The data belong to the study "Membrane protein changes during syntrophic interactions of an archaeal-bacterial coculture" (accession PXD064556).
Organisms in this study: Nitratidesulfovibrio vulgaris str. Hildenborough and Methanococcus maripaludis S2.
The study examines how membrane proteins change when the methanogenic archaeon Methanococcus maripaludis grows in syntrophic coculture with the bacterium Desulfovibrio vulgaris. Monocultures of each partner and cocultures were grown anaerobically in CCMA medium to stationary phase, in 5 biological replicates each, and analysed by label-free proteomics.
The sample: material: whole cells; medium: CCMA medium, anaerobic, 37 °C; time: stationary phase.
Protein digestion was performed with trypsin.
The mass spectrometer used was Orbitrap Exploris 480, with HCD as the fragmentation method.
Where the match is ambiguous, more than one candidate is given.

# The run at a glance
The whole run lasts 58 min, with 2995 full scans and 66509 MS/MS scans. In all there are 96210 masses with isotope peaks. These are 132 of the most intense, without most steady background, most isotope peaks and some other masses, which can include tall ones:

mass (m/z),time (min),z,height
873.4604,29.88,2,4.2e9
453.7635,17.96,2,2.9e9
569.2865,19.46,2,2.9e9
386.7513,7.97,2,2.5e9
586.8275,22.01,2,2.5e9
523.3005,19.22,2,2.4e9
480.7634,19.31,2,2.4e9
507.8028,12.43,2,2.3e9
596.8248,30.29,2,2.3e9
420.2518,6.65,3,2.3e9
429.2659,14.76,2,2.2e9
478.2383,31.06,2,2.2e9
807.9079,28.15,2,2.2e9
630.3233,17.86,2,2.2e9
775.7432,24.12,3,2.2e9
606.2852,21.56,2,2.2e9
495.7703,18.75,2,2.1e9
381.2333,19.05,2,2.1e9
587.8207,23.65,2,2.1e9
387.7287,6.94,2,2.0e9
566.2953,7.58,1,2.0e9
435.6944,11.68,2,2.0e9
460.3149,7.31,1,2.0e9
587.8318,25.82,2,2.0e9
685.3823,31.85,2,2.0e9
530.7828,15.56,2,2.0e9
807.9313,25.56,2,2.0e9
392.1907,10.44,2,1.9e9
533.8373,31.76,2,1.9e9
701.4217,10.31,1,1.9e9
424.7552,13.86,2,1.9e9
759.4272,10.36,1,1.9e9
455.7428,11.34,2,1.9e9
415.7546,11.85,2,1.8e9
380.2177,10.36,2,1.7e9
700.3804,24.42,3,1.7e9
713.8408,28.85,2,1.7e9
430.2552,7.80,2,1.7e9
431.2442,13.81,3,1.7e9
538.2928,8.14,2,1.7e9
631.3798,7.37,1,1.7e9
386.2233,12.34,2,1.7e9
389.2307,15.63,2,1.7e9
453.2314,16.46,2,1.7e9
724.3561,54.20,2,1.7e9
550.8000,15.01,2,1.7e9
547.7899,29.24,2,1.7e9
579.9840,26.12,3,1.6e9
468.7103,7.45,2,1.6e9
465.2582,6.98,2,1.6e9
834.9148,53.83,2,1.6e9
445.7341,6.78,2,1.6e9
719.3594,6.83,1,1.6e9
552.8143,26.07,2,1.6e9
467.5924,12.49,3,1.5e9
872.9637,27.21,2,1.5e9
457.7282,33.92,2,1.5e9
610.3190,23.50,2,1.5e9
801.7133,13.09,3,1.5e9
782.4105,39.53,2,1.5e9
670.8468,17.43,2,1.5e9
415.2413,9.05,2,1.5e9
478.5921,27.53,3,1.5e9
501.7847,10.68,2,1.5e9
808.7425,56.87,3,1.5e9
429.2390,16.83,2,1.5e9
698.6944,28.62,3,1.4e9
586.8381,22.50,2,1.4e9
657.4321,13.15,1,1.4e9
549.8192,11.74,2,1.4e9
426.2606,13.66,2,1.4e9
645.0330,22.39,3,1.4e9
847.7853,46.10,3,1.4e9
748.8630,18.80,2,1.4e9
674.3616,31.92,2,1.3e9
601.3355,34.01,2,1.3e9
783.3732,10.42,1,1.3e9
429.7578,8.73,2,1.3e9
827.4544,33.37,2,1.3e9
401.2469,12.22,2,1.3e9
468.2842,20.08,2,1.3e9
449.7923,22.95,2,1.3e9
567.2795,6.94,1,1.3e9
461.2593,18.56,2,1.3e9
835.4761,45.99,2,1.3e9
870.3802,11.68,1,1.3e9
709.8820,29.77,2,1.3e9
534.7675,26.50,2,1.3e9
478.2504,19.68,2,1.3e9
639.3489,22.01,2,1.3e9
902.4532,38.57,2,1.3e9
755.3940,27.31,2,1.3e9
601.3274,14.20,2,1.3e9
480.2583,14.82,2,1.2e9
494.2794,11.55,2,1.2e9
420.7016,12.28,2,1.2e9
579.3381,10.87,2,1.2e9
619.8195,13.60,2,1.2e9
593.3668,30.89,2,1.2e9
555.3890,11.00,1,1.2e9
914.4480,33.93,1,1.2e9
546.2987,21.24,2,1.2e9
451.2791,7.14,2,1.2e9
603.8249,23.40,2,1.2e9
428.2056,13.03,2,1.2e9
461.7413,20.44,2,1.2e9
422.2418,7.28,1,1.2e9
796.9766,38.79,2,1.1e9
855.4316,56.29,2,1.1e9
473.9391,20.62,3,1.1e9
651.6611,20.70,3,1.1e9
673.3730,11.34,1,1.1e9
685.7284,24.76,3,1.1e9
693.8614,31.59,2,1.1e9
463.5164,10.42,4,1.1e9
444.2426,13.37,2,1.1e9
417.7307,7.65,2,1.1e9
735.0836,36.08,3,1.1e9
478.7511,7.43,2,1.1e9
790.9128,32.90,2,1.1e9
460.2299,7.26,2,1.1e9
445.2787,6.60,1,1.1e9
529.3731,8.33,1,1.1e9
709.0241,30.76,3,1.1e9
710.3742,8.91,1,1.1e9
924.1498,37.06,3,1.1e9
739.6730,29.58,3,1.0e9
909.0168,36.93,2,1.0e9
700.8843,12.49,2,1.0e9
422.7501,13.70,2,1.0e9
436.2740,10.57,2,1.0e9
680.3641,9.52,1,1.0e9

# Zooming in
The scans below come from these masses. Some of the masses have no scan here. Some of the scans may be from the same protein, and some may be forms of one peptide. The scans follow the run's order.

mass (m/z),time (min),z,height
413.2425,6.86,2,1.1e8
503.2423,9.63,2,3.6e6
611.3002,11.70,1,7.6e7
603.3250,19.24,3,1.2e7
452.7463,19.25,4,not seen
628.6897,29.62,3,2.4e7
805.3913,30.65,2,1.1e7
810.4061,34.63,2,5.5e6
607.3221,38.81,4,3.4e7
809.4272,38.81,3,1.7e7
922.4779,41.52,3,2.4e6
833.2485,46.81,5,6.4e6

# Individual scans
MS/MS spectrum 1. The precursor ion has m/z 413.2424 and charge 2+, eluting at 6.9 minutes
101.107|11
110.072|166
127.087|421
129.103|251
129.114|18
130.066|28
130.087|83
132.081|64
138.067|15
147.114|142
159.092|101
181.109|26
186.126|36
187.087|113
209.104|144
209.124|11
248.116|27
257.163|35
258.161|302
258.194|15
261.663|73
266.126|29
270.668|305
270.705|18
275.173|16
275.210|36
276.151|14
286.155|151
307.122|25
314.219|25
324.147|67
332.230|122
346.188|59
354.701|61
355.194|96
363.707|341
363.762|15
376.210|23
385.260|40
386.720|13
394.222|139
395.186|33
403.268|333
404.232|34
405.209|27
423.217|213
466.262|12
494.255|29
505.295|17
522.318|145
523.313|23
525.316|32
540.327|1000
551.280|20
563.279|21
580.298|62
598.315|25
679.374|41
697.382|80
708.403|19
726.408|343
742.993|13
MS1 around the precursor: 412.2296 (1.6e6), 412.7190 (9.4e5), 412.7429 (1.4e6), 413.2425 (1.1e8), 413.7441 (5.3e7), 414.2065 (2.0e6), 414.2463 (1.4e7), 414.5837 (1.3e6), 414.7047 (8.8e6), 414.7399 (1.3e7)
First choice: VWHAGKK 99%
Protein: Outer membrane protein OmpH, putative (DVU_2370, Q729I1, Nitratidesulfovibrio vulgaris)
Ions assigned: 147.114 = y1+, 275.210 = y2+, 332.230 = y3+, 403.268 = y4+, 540.327 = y5+, 270.668 = y5++, 726.408 = y6+, 363.707 = y6++, 286.155 = b2+, 423.217 = b3+, 494.255 = b4+, 551.280 = b5+, 679.374 = b6+, 129.103 = y1-H2O+, 130.087 = y1-NH3+, 314.219 = y3-H2O+, 385.260 = y4-H2O+, 355.194 = y6-NH3++, 405.209 = b3-H2O+, 258.161 = a2+, 466.262 = a4+, 404.232 = precursor-H2O++, 181.109 = int. HA-CO, 186.126 = int. GK, 209.104 = int. HA, 257.163 = int. AGK, 266.126 = int. HAG, 324.147 = int. WH, 394.222 = int. HAGK, 395.186 = int. WHA, 101.107 = immonium K, 110.072 = immonium H, 159.092 = immonium W

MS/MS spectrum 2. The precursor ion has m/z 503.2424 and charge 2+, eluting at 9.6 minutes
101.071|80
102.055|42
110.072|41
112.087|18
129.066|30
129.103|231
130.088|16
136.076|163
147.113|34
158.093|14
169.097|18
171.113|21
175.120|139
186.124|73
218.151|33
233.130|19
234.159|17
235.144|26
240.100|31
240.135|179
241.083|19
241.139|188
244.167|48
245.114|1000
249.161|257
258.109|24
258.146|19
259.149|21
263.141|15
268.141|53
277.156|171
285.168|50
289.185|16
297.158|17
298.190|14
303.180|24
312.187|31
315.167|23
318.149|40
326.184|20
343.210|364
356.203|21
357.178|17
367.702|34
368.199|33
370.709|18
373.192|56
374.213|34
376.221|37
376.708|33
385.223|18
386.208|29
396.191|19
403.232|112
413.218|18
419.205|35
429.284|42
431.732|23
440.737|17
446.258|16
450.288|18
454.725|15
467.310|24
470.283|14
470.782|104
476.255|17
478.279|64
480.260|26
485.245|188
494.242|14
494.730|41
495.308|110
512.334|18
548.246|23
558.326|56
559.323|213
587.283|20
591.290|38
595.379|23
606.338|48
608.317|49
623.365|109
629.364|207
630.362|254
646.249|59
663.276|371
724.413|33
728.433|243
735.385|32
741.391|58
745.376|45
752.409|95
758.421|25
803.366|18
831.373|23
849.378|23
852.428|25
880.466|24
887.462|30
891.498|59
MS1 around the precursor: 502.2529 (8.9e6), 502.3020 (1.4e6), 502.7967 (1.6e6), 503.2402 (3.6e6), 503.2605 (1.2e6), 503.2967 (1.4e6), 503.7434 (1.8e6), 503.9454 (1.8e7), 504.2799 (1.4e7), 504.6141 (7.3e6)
First choice: RFDEDPAR 99%
Protein: Uncharacterized protein (DVU_1225, Q72CQ8, Nitratidesulfovibrio vulgaris)
Ions assigned: 175.120 = y1+, 343.210 = y3+, 587.283 = y5+, 849.378 = y7+, 419.205 = b3+, 548.246 = b4+, 663.276 = b5+, 831.373 = b7+, 158.093 = y1-NH3+, 326.184 = y3-NH3+, 646.249 = b5-NH3+, 803.366 = a7+, 494.242 = precursor-H2O++, 494.730 = precursor-NH3++, 102.055 = immonium E, 112.087 = immonium R-NH3
Likely also present: QRPLQEQAGVGQAK (3+, m/z 503.95): 147.113 = y1+, 218.151 = y2+, 285.168 = b2+, 403.232 = y4+, 495.308 = b4+, 559.323 = y6+, 623.365 = b5+, 630.362 = y7+, 752.409 = b6+, 758.421 = y8+, 880.466 = b7+, 887.462 = y9+

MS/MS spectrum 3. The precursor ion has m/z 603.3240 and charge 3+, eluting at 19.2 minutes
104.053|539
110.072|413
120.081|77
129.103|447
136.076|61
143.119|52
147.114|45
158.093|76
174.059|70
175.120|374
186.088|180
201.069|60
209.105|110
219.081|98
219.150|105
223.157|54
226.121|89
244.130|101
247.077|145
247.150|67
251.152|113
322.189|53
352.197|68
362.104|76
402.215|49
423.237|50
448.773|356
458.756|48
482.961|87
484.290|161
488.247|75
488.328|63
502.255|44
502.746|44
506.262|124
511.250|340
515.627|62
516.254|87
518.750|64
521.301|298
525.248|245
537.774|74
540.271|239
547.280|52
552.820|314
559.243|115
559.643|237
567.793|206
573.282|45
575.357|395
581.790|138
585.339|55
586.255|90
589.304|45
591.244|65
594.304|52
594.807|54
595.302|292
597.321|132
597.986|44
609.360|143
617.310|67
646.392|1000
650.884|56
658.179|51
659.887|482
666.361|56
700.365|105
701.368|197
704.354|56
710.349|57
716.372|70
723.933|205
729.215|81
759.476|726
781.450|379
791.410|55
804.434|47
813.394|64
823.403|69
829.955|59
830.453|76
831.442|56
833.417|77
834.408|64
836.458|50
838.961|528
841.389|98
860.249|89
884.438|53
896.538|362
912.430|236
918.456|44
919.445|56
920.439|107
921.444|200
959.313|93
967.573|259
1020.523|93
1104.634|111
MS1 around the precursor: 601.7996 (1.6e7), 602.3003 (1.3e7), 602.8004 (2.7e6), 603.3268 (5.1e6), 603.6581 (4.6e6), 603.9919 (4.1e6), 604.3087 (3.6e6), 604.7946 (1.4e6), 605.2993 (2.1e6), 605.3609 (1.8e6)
First choice: MDDKTLHAHLASTVLR 99%
Protein: Uncharacterized protein (DVU_1225, Q72CQ8, Nitratidesulfovibrio vulgaris)
Ions assigned: 175.120 = y1+, 575.357 = y5+, 646.392 = y6+, 759.476 = y7+, 896.538 = y8+, 448.773 = y8++, 967.573 = y9+, 484.290 = y9++, 1104.634 = y10+, 552.820 = y10++, 609.360 = y11++, 659.887 = y12++, 723.933 = y13++, 482.961 = y13+++, 781.450 = y14++, 521.301 = y14+++, 838.961 = y15++, 559.643 = y15+++, 247.077 = b2+, 362.104 = b3+, 591.244 = b5+, 841.389 = b7+, 912.430 = b8+, 525.248 = b9++, 581.790 = b10++, 617.310 = b11++, 158.093 = y1-NH3+, 650.884 = y12-H2O++, 829.955 = y15-H2O++, 830.453 = y15-NH3++, 573.282 = b10-NH3++, 219.081 = a2+, 813.394 = a7+, 884.438 = a8+, 597.321 = precursor-H2O+++, 209.105 = int. HA, 223.157 = int. LH-CO, 244.130 = int. DK, 251.152 = int. LH, 322.189 = int. LHA, 352.197 = int. TLH, 423.237 = int. TLHA, 104.053 = immonium M, 110.072 = immonium H

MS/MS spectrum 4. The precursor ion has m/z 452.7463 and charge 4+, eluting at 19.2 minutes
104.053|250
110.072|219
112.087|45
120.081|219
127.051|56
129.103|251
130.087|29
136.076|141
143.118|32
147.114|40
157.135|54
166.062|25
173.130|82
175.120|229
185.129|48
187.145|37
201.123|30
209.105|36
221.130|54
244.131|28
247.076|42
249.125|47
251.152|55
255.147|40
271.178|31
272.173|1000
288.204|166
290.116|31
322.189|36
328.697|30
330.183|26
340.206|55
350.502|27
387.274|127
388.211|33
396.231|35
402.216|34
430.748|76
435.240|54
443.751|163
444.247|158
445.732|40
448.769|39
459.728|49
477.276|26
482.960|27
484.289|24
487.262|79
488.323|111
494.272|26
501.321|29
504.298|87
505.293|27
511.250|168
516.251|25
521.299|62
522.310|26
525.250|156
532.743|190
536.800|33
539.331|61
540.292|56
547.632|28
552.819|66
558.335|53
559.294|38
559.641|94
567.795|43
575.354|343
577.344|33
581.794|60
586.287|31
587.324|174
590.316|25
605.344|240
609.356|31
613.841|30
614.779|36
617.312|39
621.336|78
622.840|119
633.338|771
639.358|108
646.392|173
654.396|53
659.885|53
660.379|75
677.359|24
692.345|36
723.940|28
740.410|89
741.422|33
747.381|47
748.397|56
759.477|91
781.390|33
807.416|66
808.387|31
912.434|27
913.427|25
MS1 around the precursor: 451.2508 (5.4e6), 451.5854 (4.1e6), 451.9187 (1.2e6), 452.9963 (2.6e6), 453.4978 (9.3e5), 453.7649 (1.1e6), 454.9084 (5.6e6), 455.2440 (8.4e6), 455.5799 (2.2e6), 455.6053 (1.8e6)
Same neutral mass as scan 3, in a different charge state and at about the same time. Shared peaks include scan 3's y9++, y10++, y11++, y12++, y13++, y13+++, y14+++ and y15+++.
First choice: MDDKTLHAHLASTVLR 99%
Protein: Uncharacterized protein (DVU_1225, Q72CQ8, Nitratidesulfovibrio vulgaris)
Ions assigned: 175.120 = y1+, 288.204 = y2+, 387.274 = y3+, 488.323 = y4+, 575.354 = y5+, 646.392 = y6+, 759.477 = y7+, 448.769 = y8++, 484.289 = y9++, 552.819 = y10++, 609.356 = y11++, 659.885 = y12++, 723.940 = y13++, 482.960 = y13+++, 521.299 = y14+++, 559.641 = y15+++, 247.076 = b2+, 912.434 = b8+, 525.250 = b9++, 350.502 = b9+++, 581.794 = b10++, 617.312 = b11++, 271.178 = y2-NH3+, 558.335 = y5-NH3+, 516.251 = b9-H2O++, 322.189 = int. LHA, 104.053 = immonium M, 110.072 = immonium H, 112.087 = immonium R-NH3

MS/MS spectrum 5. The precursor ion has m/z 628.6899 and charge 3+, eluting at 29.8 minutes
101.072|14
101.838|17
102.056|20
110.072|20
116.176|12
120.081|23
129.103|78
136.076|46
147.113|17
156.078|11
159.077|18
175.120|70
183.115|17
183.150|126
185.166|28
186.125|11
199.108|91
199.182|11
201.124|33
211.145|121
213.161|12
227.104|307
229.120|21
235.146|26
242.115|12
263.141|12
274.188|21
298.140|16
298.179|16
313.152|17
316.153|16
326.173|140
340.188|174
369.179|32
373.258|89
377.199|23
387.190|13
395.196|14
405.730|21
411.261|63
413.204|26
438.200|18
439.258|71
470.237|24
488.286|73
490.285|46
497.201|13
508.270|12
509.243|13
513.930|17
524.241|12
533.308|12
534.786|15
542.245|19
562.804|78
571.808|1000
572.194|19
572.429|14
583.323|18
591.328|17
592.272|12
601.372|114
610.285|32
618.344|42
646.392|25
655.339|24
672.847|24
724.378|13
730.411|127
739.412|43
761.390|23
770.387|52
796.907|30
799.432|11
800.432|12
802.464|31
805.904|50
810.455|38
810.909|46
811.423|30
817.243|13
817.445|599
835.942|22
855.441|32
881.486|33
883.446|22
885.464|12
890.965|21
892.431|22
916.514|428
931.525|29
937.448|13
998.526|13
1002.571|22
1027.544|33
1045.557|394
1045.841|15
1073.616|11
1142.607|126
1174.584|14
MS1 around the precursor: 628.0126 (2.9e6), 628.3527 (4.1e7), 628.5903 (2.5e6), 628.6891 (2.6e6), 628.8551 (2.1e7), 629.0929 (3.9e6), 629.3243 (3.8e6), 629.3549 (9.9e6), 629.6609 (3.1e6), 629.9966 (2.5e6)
First choice: KGFTVILDGAAAGVIHADK selected as M+1 85% or something unlisted 15%
Protein: Outer membrane protein OmpH, putative (DVU_2370, Q729I1, Nitratidesulfovibrio vulgaris)
Ions assigned: 147.113 = y1+, 470.237 = y4+, 583.323 = y5+, 739.412 = y7+, 810.455 = y8+, 405.730 = y8++, 881.486 = y9+, 186.125 = b2+, 533.308 = b5+, 646.392 = b6+, 931.525 = b9+, 1002.571 = b10+, 1073.616 = b11+, 129.103 = y1-H2O+, 316.153 = y3-NH3+, 802.464 = b17-H2O++, 110.072 = immonium H, 120.081 = immonium F

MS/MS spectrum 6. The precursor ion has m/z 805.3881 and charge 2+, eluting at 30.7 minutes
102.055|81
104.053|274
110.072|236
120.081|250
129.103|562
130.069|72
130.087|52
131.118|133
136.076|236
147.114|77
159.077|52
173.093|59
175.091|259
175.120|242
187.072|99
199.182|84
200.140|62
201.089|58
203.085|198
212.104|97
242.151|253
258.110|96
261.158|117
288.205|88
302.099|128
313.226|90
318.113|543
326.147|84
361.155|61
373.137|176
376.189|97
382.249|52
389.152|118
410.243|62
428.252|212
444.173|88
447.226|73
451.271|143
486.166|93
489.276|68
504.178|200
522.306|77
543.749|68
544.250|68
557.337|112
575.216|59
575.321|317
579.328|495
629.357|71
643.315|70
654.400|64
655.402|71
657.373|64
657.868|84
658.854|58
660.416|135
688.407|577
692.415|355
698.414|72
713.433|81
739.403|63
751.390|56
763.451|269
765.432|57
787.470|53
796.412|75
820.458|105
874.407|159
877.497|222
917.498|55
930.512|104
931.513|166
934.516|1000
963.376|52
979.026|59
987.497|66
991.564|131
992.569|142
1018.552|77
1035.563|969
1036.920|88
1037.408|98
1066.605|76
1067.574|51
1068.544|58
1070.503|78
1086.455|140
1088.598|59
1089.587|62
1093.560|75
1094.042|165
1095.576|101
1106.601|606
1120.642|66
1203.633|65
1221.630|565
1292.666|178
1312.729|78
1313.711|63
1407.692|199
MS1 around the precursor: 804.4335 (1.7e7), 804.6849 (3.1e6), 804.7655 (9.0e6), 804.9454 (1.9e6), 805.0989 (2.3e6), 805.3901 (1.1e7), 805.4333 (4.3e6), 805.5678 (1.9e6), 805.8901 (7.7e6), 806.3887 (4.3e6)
First choice: MADADATGNALGAYLR 99%
Protein: Uncharacterized protein (DVU_1225, Q72CQ8, Nitratidesulfovibrio vulgaris)
Ions assigned: 175.120 = y1+, 288.205 = y2+, 451.271 = y3+, 522.306 = y4+, 579.328 = y5+, 692.415 = y6+, 763.451 = y7+, 877.497 = y8+, 934.516 = y9+, 1035.563 = y10+, 1106.601 = y11+, 1221.630 = y12+, 1292.666 = y13+, 1407.692 = y14+, 203.085 = b2+, 318.113 = b3+, 389.152 = b4+, 504.178 = b5+, 575.216 = b6+, 917.498 = y9-NH3+, 1088.598 = y11-H2O+, 486.166 = b5-H2O+, 175.091 = a2+, 361.155 = a4+, 159.077 = int. TG, 173.093 = int. AT, 187.072 = int. AD, 242.151 = int. ALG, 258.110 = int. ADA, 302.099 = int. DAD, 373.137 = int. ADAD, 104.053 = immonium M, 136.076 = immonium Y

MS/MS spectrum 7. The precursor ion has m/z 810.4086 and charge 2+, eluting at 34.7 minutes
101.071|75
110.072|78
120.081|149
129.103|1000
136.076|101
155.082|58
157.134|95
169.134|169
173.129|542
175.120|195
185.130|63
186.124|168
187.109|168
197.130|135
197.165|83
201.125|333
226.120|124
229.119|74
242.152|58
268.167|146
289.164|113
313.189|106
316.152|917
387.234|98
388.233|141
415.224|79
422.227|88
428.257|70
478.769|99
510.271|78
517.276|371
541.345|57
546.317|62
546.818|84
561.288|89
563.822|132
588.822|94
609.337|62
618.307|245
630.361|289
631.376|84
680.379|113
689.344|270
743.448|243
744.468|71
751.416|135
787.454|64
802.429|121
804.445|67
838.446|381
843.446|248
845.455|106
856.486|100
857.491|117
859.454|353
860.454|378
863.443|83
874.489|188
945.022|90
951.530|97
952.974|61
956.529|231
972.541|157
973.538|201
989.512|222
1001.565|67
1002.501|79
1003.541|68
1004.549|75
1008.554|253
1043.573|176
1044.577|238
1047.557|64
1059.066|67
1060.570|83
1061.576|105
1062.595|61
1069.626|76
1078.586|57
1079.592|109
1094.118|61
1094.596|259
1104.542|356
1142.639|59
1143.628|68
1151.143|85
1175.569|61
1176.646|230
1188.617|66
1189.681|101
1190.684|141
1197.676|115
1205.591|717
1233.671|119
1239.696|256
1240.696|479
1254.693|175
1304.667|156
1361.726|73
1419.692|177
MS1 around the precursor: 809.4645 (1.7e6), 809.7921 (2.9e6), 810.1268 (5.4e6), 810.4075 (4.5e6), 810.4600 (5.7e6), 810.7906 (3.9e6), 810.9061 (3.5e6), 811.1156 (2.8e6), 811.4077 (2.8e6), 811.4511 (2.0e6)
First choice: SLDVTDDMLIEVNR 99%
Protein: Outer membrane protein OmpH, putative (DVU_2370, Q729I1, Nitratidesulfovibrio vulgaris)
Ions assigned: 175.120 = y1+, 289.164 = y2+, 388.233 = y3+, 517.276 = y4+, 630.361 = y5+, 743.448 = y6+, 874.489 = y7+, 989.512 = y8+, 1104.542 = y9+, 1205.591 = y10+, 1304.667 = y11+, 1419.692 = y12+, 201.125 = b2+, 316.152 = b3+, 415.224 = b4+, 856.486 = y7-H2O+, 173.129 = a2+
Likely also present: KIADLSLDFGKPVALGIAGPGMTR (3+, m/z 809.79): 561.288 = y5+, 618.307 = y6+, 689.344 = y7+, 802.429 = y8+, 859.454 = y9+, 972.541 = y10+, 1043.573 = y11+, 1060.570 = b10+, 1142.639 = y12+, 1239.696 = y13+

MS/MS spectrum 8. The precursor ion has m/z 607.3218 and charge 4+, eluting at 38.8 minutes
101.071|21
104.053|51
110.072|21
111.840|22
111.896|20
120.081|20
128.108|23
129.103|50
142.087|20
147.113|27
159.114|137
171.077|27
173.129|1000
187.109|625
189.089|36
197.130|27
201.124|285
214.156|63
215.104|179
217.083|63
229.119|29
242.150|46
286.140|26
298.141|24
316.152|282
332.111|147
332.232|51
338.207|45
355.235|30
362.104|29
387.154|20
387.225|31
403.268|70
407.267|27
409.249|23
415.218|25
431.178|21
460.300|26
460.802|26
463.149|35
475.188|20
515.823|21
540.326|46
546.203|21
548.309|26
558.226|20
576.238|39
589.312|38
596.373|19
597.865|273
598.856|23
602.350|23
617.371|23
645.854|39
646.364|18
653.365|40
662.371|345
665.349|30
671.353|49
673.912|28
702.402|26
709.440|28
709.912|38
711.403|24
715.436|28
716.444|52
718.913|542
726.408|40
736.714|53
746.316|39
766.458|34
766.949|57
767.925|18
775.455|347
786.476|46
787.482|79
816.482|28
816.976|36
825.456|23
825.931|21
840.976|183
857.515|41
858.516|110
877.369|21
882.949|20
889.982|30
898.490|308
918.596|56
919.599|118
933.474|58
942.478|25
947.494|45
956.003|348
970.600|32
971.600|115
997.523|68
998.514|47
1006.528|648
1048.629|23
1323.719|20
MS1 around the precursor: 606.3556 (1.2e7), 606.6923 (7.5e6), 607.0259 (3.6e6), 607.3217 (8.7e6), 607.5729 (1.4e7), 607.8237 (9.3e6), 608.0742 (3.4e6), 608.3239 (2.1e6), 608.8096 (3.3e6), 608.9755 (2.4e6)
Compared with scan 7, this peptide measures about 806.46 Da heavier. The peaks in common include that scan's b2+, b3+ and b4+.
First choice: SLDVTDDMLIEVNRVWHAGKK 99%
Protein: Outer membrane protein OmpH, putative (DVU_2370, Q729I1, Nitratidesulfovibrio vulgaris)
Ions assigned: 147.113 = y1+, 332.232 = y3+, 403.268 = y4+, 540.326 = y5+, 726.408 = y6+, 548.309 = y9++, 662.371 = y11++, 718.913 = y12++, 775.455 = y13++, 840.976 = y14++, 898.490 = y15++, 956.003 = y16++, 1006.528 = y17++, 671.353 = y17+++, 201.124 = b2+, 316.152 = b3+, 415.218 = b4+, 877.369 = b8+, 129.103 = y1-H2O+, 653.365 = y11-H2O++, 709.912 = y12-H2O++, 766.949 = y13-NH3++, 889.982 = y15-NH3++, 947.494 = y16-NH3++, 997.523 = y17-H2O++, 298.141 = b3-H2O+, 173.129 = a2+, 387.225 = a4+, 187.109 = int. DV-CO, 189.089 = int. TD-CO, 215.104 = int. DV, 217.083 = int. TD, 229.119 = int. LD, 332.111 = int. TDD, 362.104 = int. DDM, 431.178 = int. DVTD, 463.149 = int. TDDM, 475.188 = int. DDML, 104.053 = immonium M, 110.072 = immonium H

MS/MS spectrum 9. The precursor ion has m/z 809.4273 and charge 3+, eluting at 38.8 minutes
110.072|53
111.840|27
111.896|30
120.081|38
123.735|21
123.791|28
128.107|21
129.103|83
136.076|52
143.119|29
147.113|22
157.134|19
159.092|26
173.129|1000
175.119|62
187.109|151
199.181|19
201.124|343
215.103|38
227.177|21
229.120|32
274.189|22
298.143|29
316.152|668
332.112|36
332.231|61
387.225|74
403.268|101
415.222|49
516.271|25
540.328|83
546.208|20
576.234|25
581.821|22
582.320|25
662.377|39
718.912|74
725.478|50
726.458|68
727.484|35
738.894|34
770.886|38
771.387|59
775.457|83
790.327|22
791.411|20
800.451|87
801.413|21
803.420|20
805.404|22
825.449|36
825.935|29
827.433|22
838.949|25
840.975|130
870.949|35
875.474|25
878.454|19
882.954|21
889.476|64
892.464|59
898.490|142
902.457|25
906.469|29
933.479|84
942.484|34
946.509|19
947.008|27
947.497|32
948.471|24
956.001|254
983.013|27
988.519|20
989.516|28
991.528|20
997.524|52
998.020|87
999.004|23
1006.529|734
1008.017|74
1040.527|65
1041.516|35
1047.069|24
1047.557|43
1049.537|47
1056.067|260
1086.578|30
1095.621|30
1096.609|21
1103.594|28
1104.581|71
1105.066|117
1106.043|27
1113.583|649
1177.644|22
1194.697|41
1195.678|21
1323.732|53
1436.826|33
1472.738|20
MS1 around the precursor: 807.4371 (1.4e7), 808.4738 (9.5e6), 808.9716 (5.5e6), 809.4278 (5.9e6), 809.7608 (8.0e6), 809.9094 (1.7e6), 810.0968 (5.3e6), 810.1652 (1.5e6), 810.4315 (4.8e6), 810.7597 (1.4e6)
The same neutral mass as scan 8, in a different charge state and at about the same time. Recurring here: that scan's y5+, y11++, y12++, y13++, y14++, y15++, y16++ and y17++.
First choice: SLDVTDDMLIEVNRVWHAGKK 99%
Protein: Outer membrane protein OmpH, putative (DVU_2370, Q729I1, Nitratidesulfovibrio vulgaris)
Ions assigned: 147.113 = y1+, 332.231 = y3+, 403.268 = y4+, 540.328 = y5+, 1095.621 = y9+, 1194.697 = y10+, 1323.732 = y11+, 662.377 = y11++, 1436.826 = y12+, 718.912 = y12++, 775.457 = y13++, 840.975 = y14++, 898.490 = y15++, 956.001 = y16++, 1006.529 = y17++, 1056.067 = y18++, 1113.583 = y19++, 201.124 = b2+, 316.152 = b3+, 415.222 = b4+, 516.271 = b5+, 129.103 = y1-H2O+, 889.476 = y15-H2O++, 947.008 = y16-H2O++, 947.497 = y16-NH3++, 997.524 = y17-H2O++, 998.020 = y17-NH3++, 1047.069 = y18-H2O++, 1047.557 = y18-NH3++, 1104.581 = y19-H2O++, 1105.066 = y19-NH3++, 298.143 = b3-H2O+, 173.129 = a2+, 387.225 = a4+, 803.420 = precursor-H2O+++, 187.109 = int. DV-CO, 199.181 = int. LI-CO, 215.103 = int. DV, 227.177 = int. LI, 229.120 = int. LD, 332.112 = int. TDD, 110.072 = immonium H, 159.092 = immonium W

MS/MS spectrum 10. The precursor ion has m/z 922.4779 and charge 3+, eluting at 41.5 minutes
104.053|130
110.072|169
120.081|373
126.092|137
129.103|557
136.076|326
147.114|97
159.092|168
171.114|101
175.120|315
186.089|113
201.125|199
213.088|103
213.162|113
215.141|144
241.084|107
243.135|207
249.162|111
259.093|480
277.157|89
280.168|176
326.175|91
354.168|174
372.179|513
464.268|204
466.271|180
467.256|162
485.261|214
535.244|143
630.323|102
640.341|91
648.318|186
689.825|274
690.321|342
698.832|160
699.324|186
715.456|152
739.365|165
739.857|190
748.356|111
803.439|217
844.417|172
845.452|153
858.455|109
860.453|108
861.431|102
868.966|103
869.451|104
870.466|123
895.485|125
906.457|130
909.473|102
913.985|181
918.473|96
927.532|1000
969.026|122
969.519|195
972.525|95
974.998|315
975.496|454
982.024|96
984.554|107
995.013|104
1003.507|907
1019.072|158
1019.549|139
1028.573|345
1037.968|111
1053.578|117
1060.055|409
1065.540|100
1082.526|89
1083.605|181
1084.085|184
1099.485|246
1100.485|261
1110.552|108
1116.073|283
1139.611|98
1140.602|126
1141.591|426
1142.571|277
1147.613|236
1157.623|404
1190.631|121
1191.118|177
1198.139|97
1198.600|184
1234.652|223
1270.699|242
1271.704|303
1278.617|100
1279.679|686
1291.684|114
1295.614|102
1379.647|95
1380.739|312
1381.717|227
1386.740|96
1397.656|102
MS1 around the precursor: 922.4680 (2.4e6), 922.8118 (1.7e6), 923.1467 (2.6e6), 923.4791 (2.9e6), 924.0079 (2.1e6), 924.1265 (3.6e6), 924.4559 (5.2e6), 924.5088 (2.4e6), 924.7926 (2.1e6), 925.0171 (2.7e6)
First choice: unidentified

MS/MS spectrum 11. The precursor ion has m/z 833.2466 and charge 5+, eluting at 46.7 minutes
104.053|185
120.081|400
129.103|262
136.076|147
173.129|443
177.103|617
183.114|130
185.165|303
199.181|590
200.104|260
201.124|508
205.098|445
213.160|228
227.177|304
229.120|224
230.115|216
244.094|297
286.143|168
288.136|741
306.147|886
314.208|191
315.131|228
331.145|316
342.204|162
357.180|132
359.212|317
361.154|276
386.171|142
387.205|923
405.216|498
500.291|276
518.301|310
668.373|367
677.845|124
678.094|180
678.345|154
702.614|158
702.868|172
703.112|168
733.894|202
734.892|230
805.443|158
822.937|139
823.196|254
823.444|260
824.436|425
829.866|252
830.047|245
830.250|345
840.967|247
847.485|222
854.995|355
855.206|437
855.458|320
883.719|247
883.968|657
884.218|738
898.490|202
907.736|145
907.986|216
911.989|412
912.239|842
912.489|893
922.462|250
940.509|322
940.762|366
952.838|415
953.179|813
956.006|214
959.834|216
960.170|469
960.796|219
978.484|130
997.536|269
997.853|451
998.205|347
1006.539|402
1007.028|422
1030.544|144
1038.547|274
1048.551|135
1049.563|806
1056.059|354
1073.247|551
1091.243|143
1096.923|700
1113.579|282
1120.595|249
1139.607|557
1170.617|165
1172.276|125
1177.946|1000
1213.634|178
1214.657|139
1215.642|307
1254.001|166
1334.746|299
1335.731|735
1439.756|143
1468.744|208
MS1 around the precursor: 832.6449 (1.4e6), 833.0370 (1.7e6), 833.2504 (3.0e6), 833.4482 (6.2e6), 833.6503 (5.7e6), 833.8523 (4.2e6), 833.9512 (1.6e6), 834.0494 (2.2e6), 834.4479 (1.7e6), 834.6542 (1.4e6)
Relative to scan 9, this peptide measures about 1735.94 Da heavier. Shared peaks include scan 9's y14++, y15++, y16++, y17++, y18++ and y19++.
First choice: GFTVILDGAAAGVIHADKSLDVTDDMLIEVNRVWHAGKK 99%
Protein: Outer membrane protein OmpH, putative (DVU_2370, Q729I1, Nitratidesulfovibrio vulgaris)
Ions assigned: 840.967 = y14++, 898.490 = y15++, 956.006 = y16++, 1006.539 = y17++, 1056.059 = y18++, 1113.579 = y19++, 1213.634 = y21++, 959.834 = y25+++, 997.536 = y26+++, 1030.544 = y27+++, 1049.563 = y28+++, 1073.247 = y29+++, 1096.923 = y30+++, 1120.595 = y31+++, 1139.607 = y32+++, 1177.946 = y33+++, 1215.642 = y34+++, 205.098 = b2+, 306.147 = b3+, 405.216 = b4+, 518.301 = b5+, 912.489 = b19++, 1254.001 = b35+++, 129.103 = y1-H2O+, 288.136 = b3-H2O+, 387.205 = b4-H2O+, 500.291 = b5-H2O+, 177.103 = a2+, 200.104 = int. GAA, 244.094 = int. DGA, 286.143 = int. LDG, 314.208 = int. TVI, 315.131 = int. DGAA, 342.204 = int. ILD, 357.180 = int. LDGA, 104.053 = immonium M, 120.081 = immonium F, 960.170 = y25+++ M+1

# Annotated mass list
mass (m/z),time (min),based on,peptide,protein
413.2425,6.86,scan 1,VWHAGKK,"Outer membrane protein OmpH, putative (Q729I1)"
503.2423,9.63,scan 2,RFDEDPAR,Uncharacterized protein (Q72CQ8)
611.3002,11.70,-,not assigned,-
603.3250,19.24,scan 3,MDDKTLHAHLASTVLR,Uncharacterized protein (Q72CQ8)
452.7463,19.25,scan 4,MDDKTLHAHLASTVLR,Uncharacterized protein (Q72CQ8)
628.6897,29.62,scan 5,KGFTVILDGAAAGVIHADK selected as M+1,"Outer membrane protein OmpH, putative (Q729I1)"
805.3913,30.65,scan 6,MADADATGNALGAYLR,Uncharacterized protein (Q72CQ8)
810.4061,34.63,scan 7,SLDVTDDMLIEVNR,"Outer membrane protein OmpH, putative (Q729I1)"
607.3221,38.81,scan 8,SLDVTDDMLIEVNRVWHAGKK,"Outer membrane protein OmpH, putative (Q729I1)"
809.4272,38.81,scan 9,SLDVTDDMLIEVNRVWHAGKK,"Outer membrane protein OmpH, putative (Q729I1)"
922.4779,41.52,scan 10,not assigned,-
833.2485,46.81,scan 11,GFTVILDGAAAGVIHADKSLDVTDDMLIEVNRVWHAGKK,"Outer membrane protein OmpH, putative (Q729I1)"

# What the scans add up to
- Scans 1, 5, 7, 8, 9 and 11: 5 peptides of Outer membrane protein OmpH, putative (DVU_2370, Q729I1, Nitratidesulfovibrio vulgaris). These scans cover residues 136-175 of its 175 residues.
- Scans 2, 3, 4 and 6: 3 peptides of Uncharacterized protein (DVU_1225, Q72CQ8, Nitratidesulfovibrio vulgaris). These scans cover residues 1-24 and 122-137 of its 150 residues.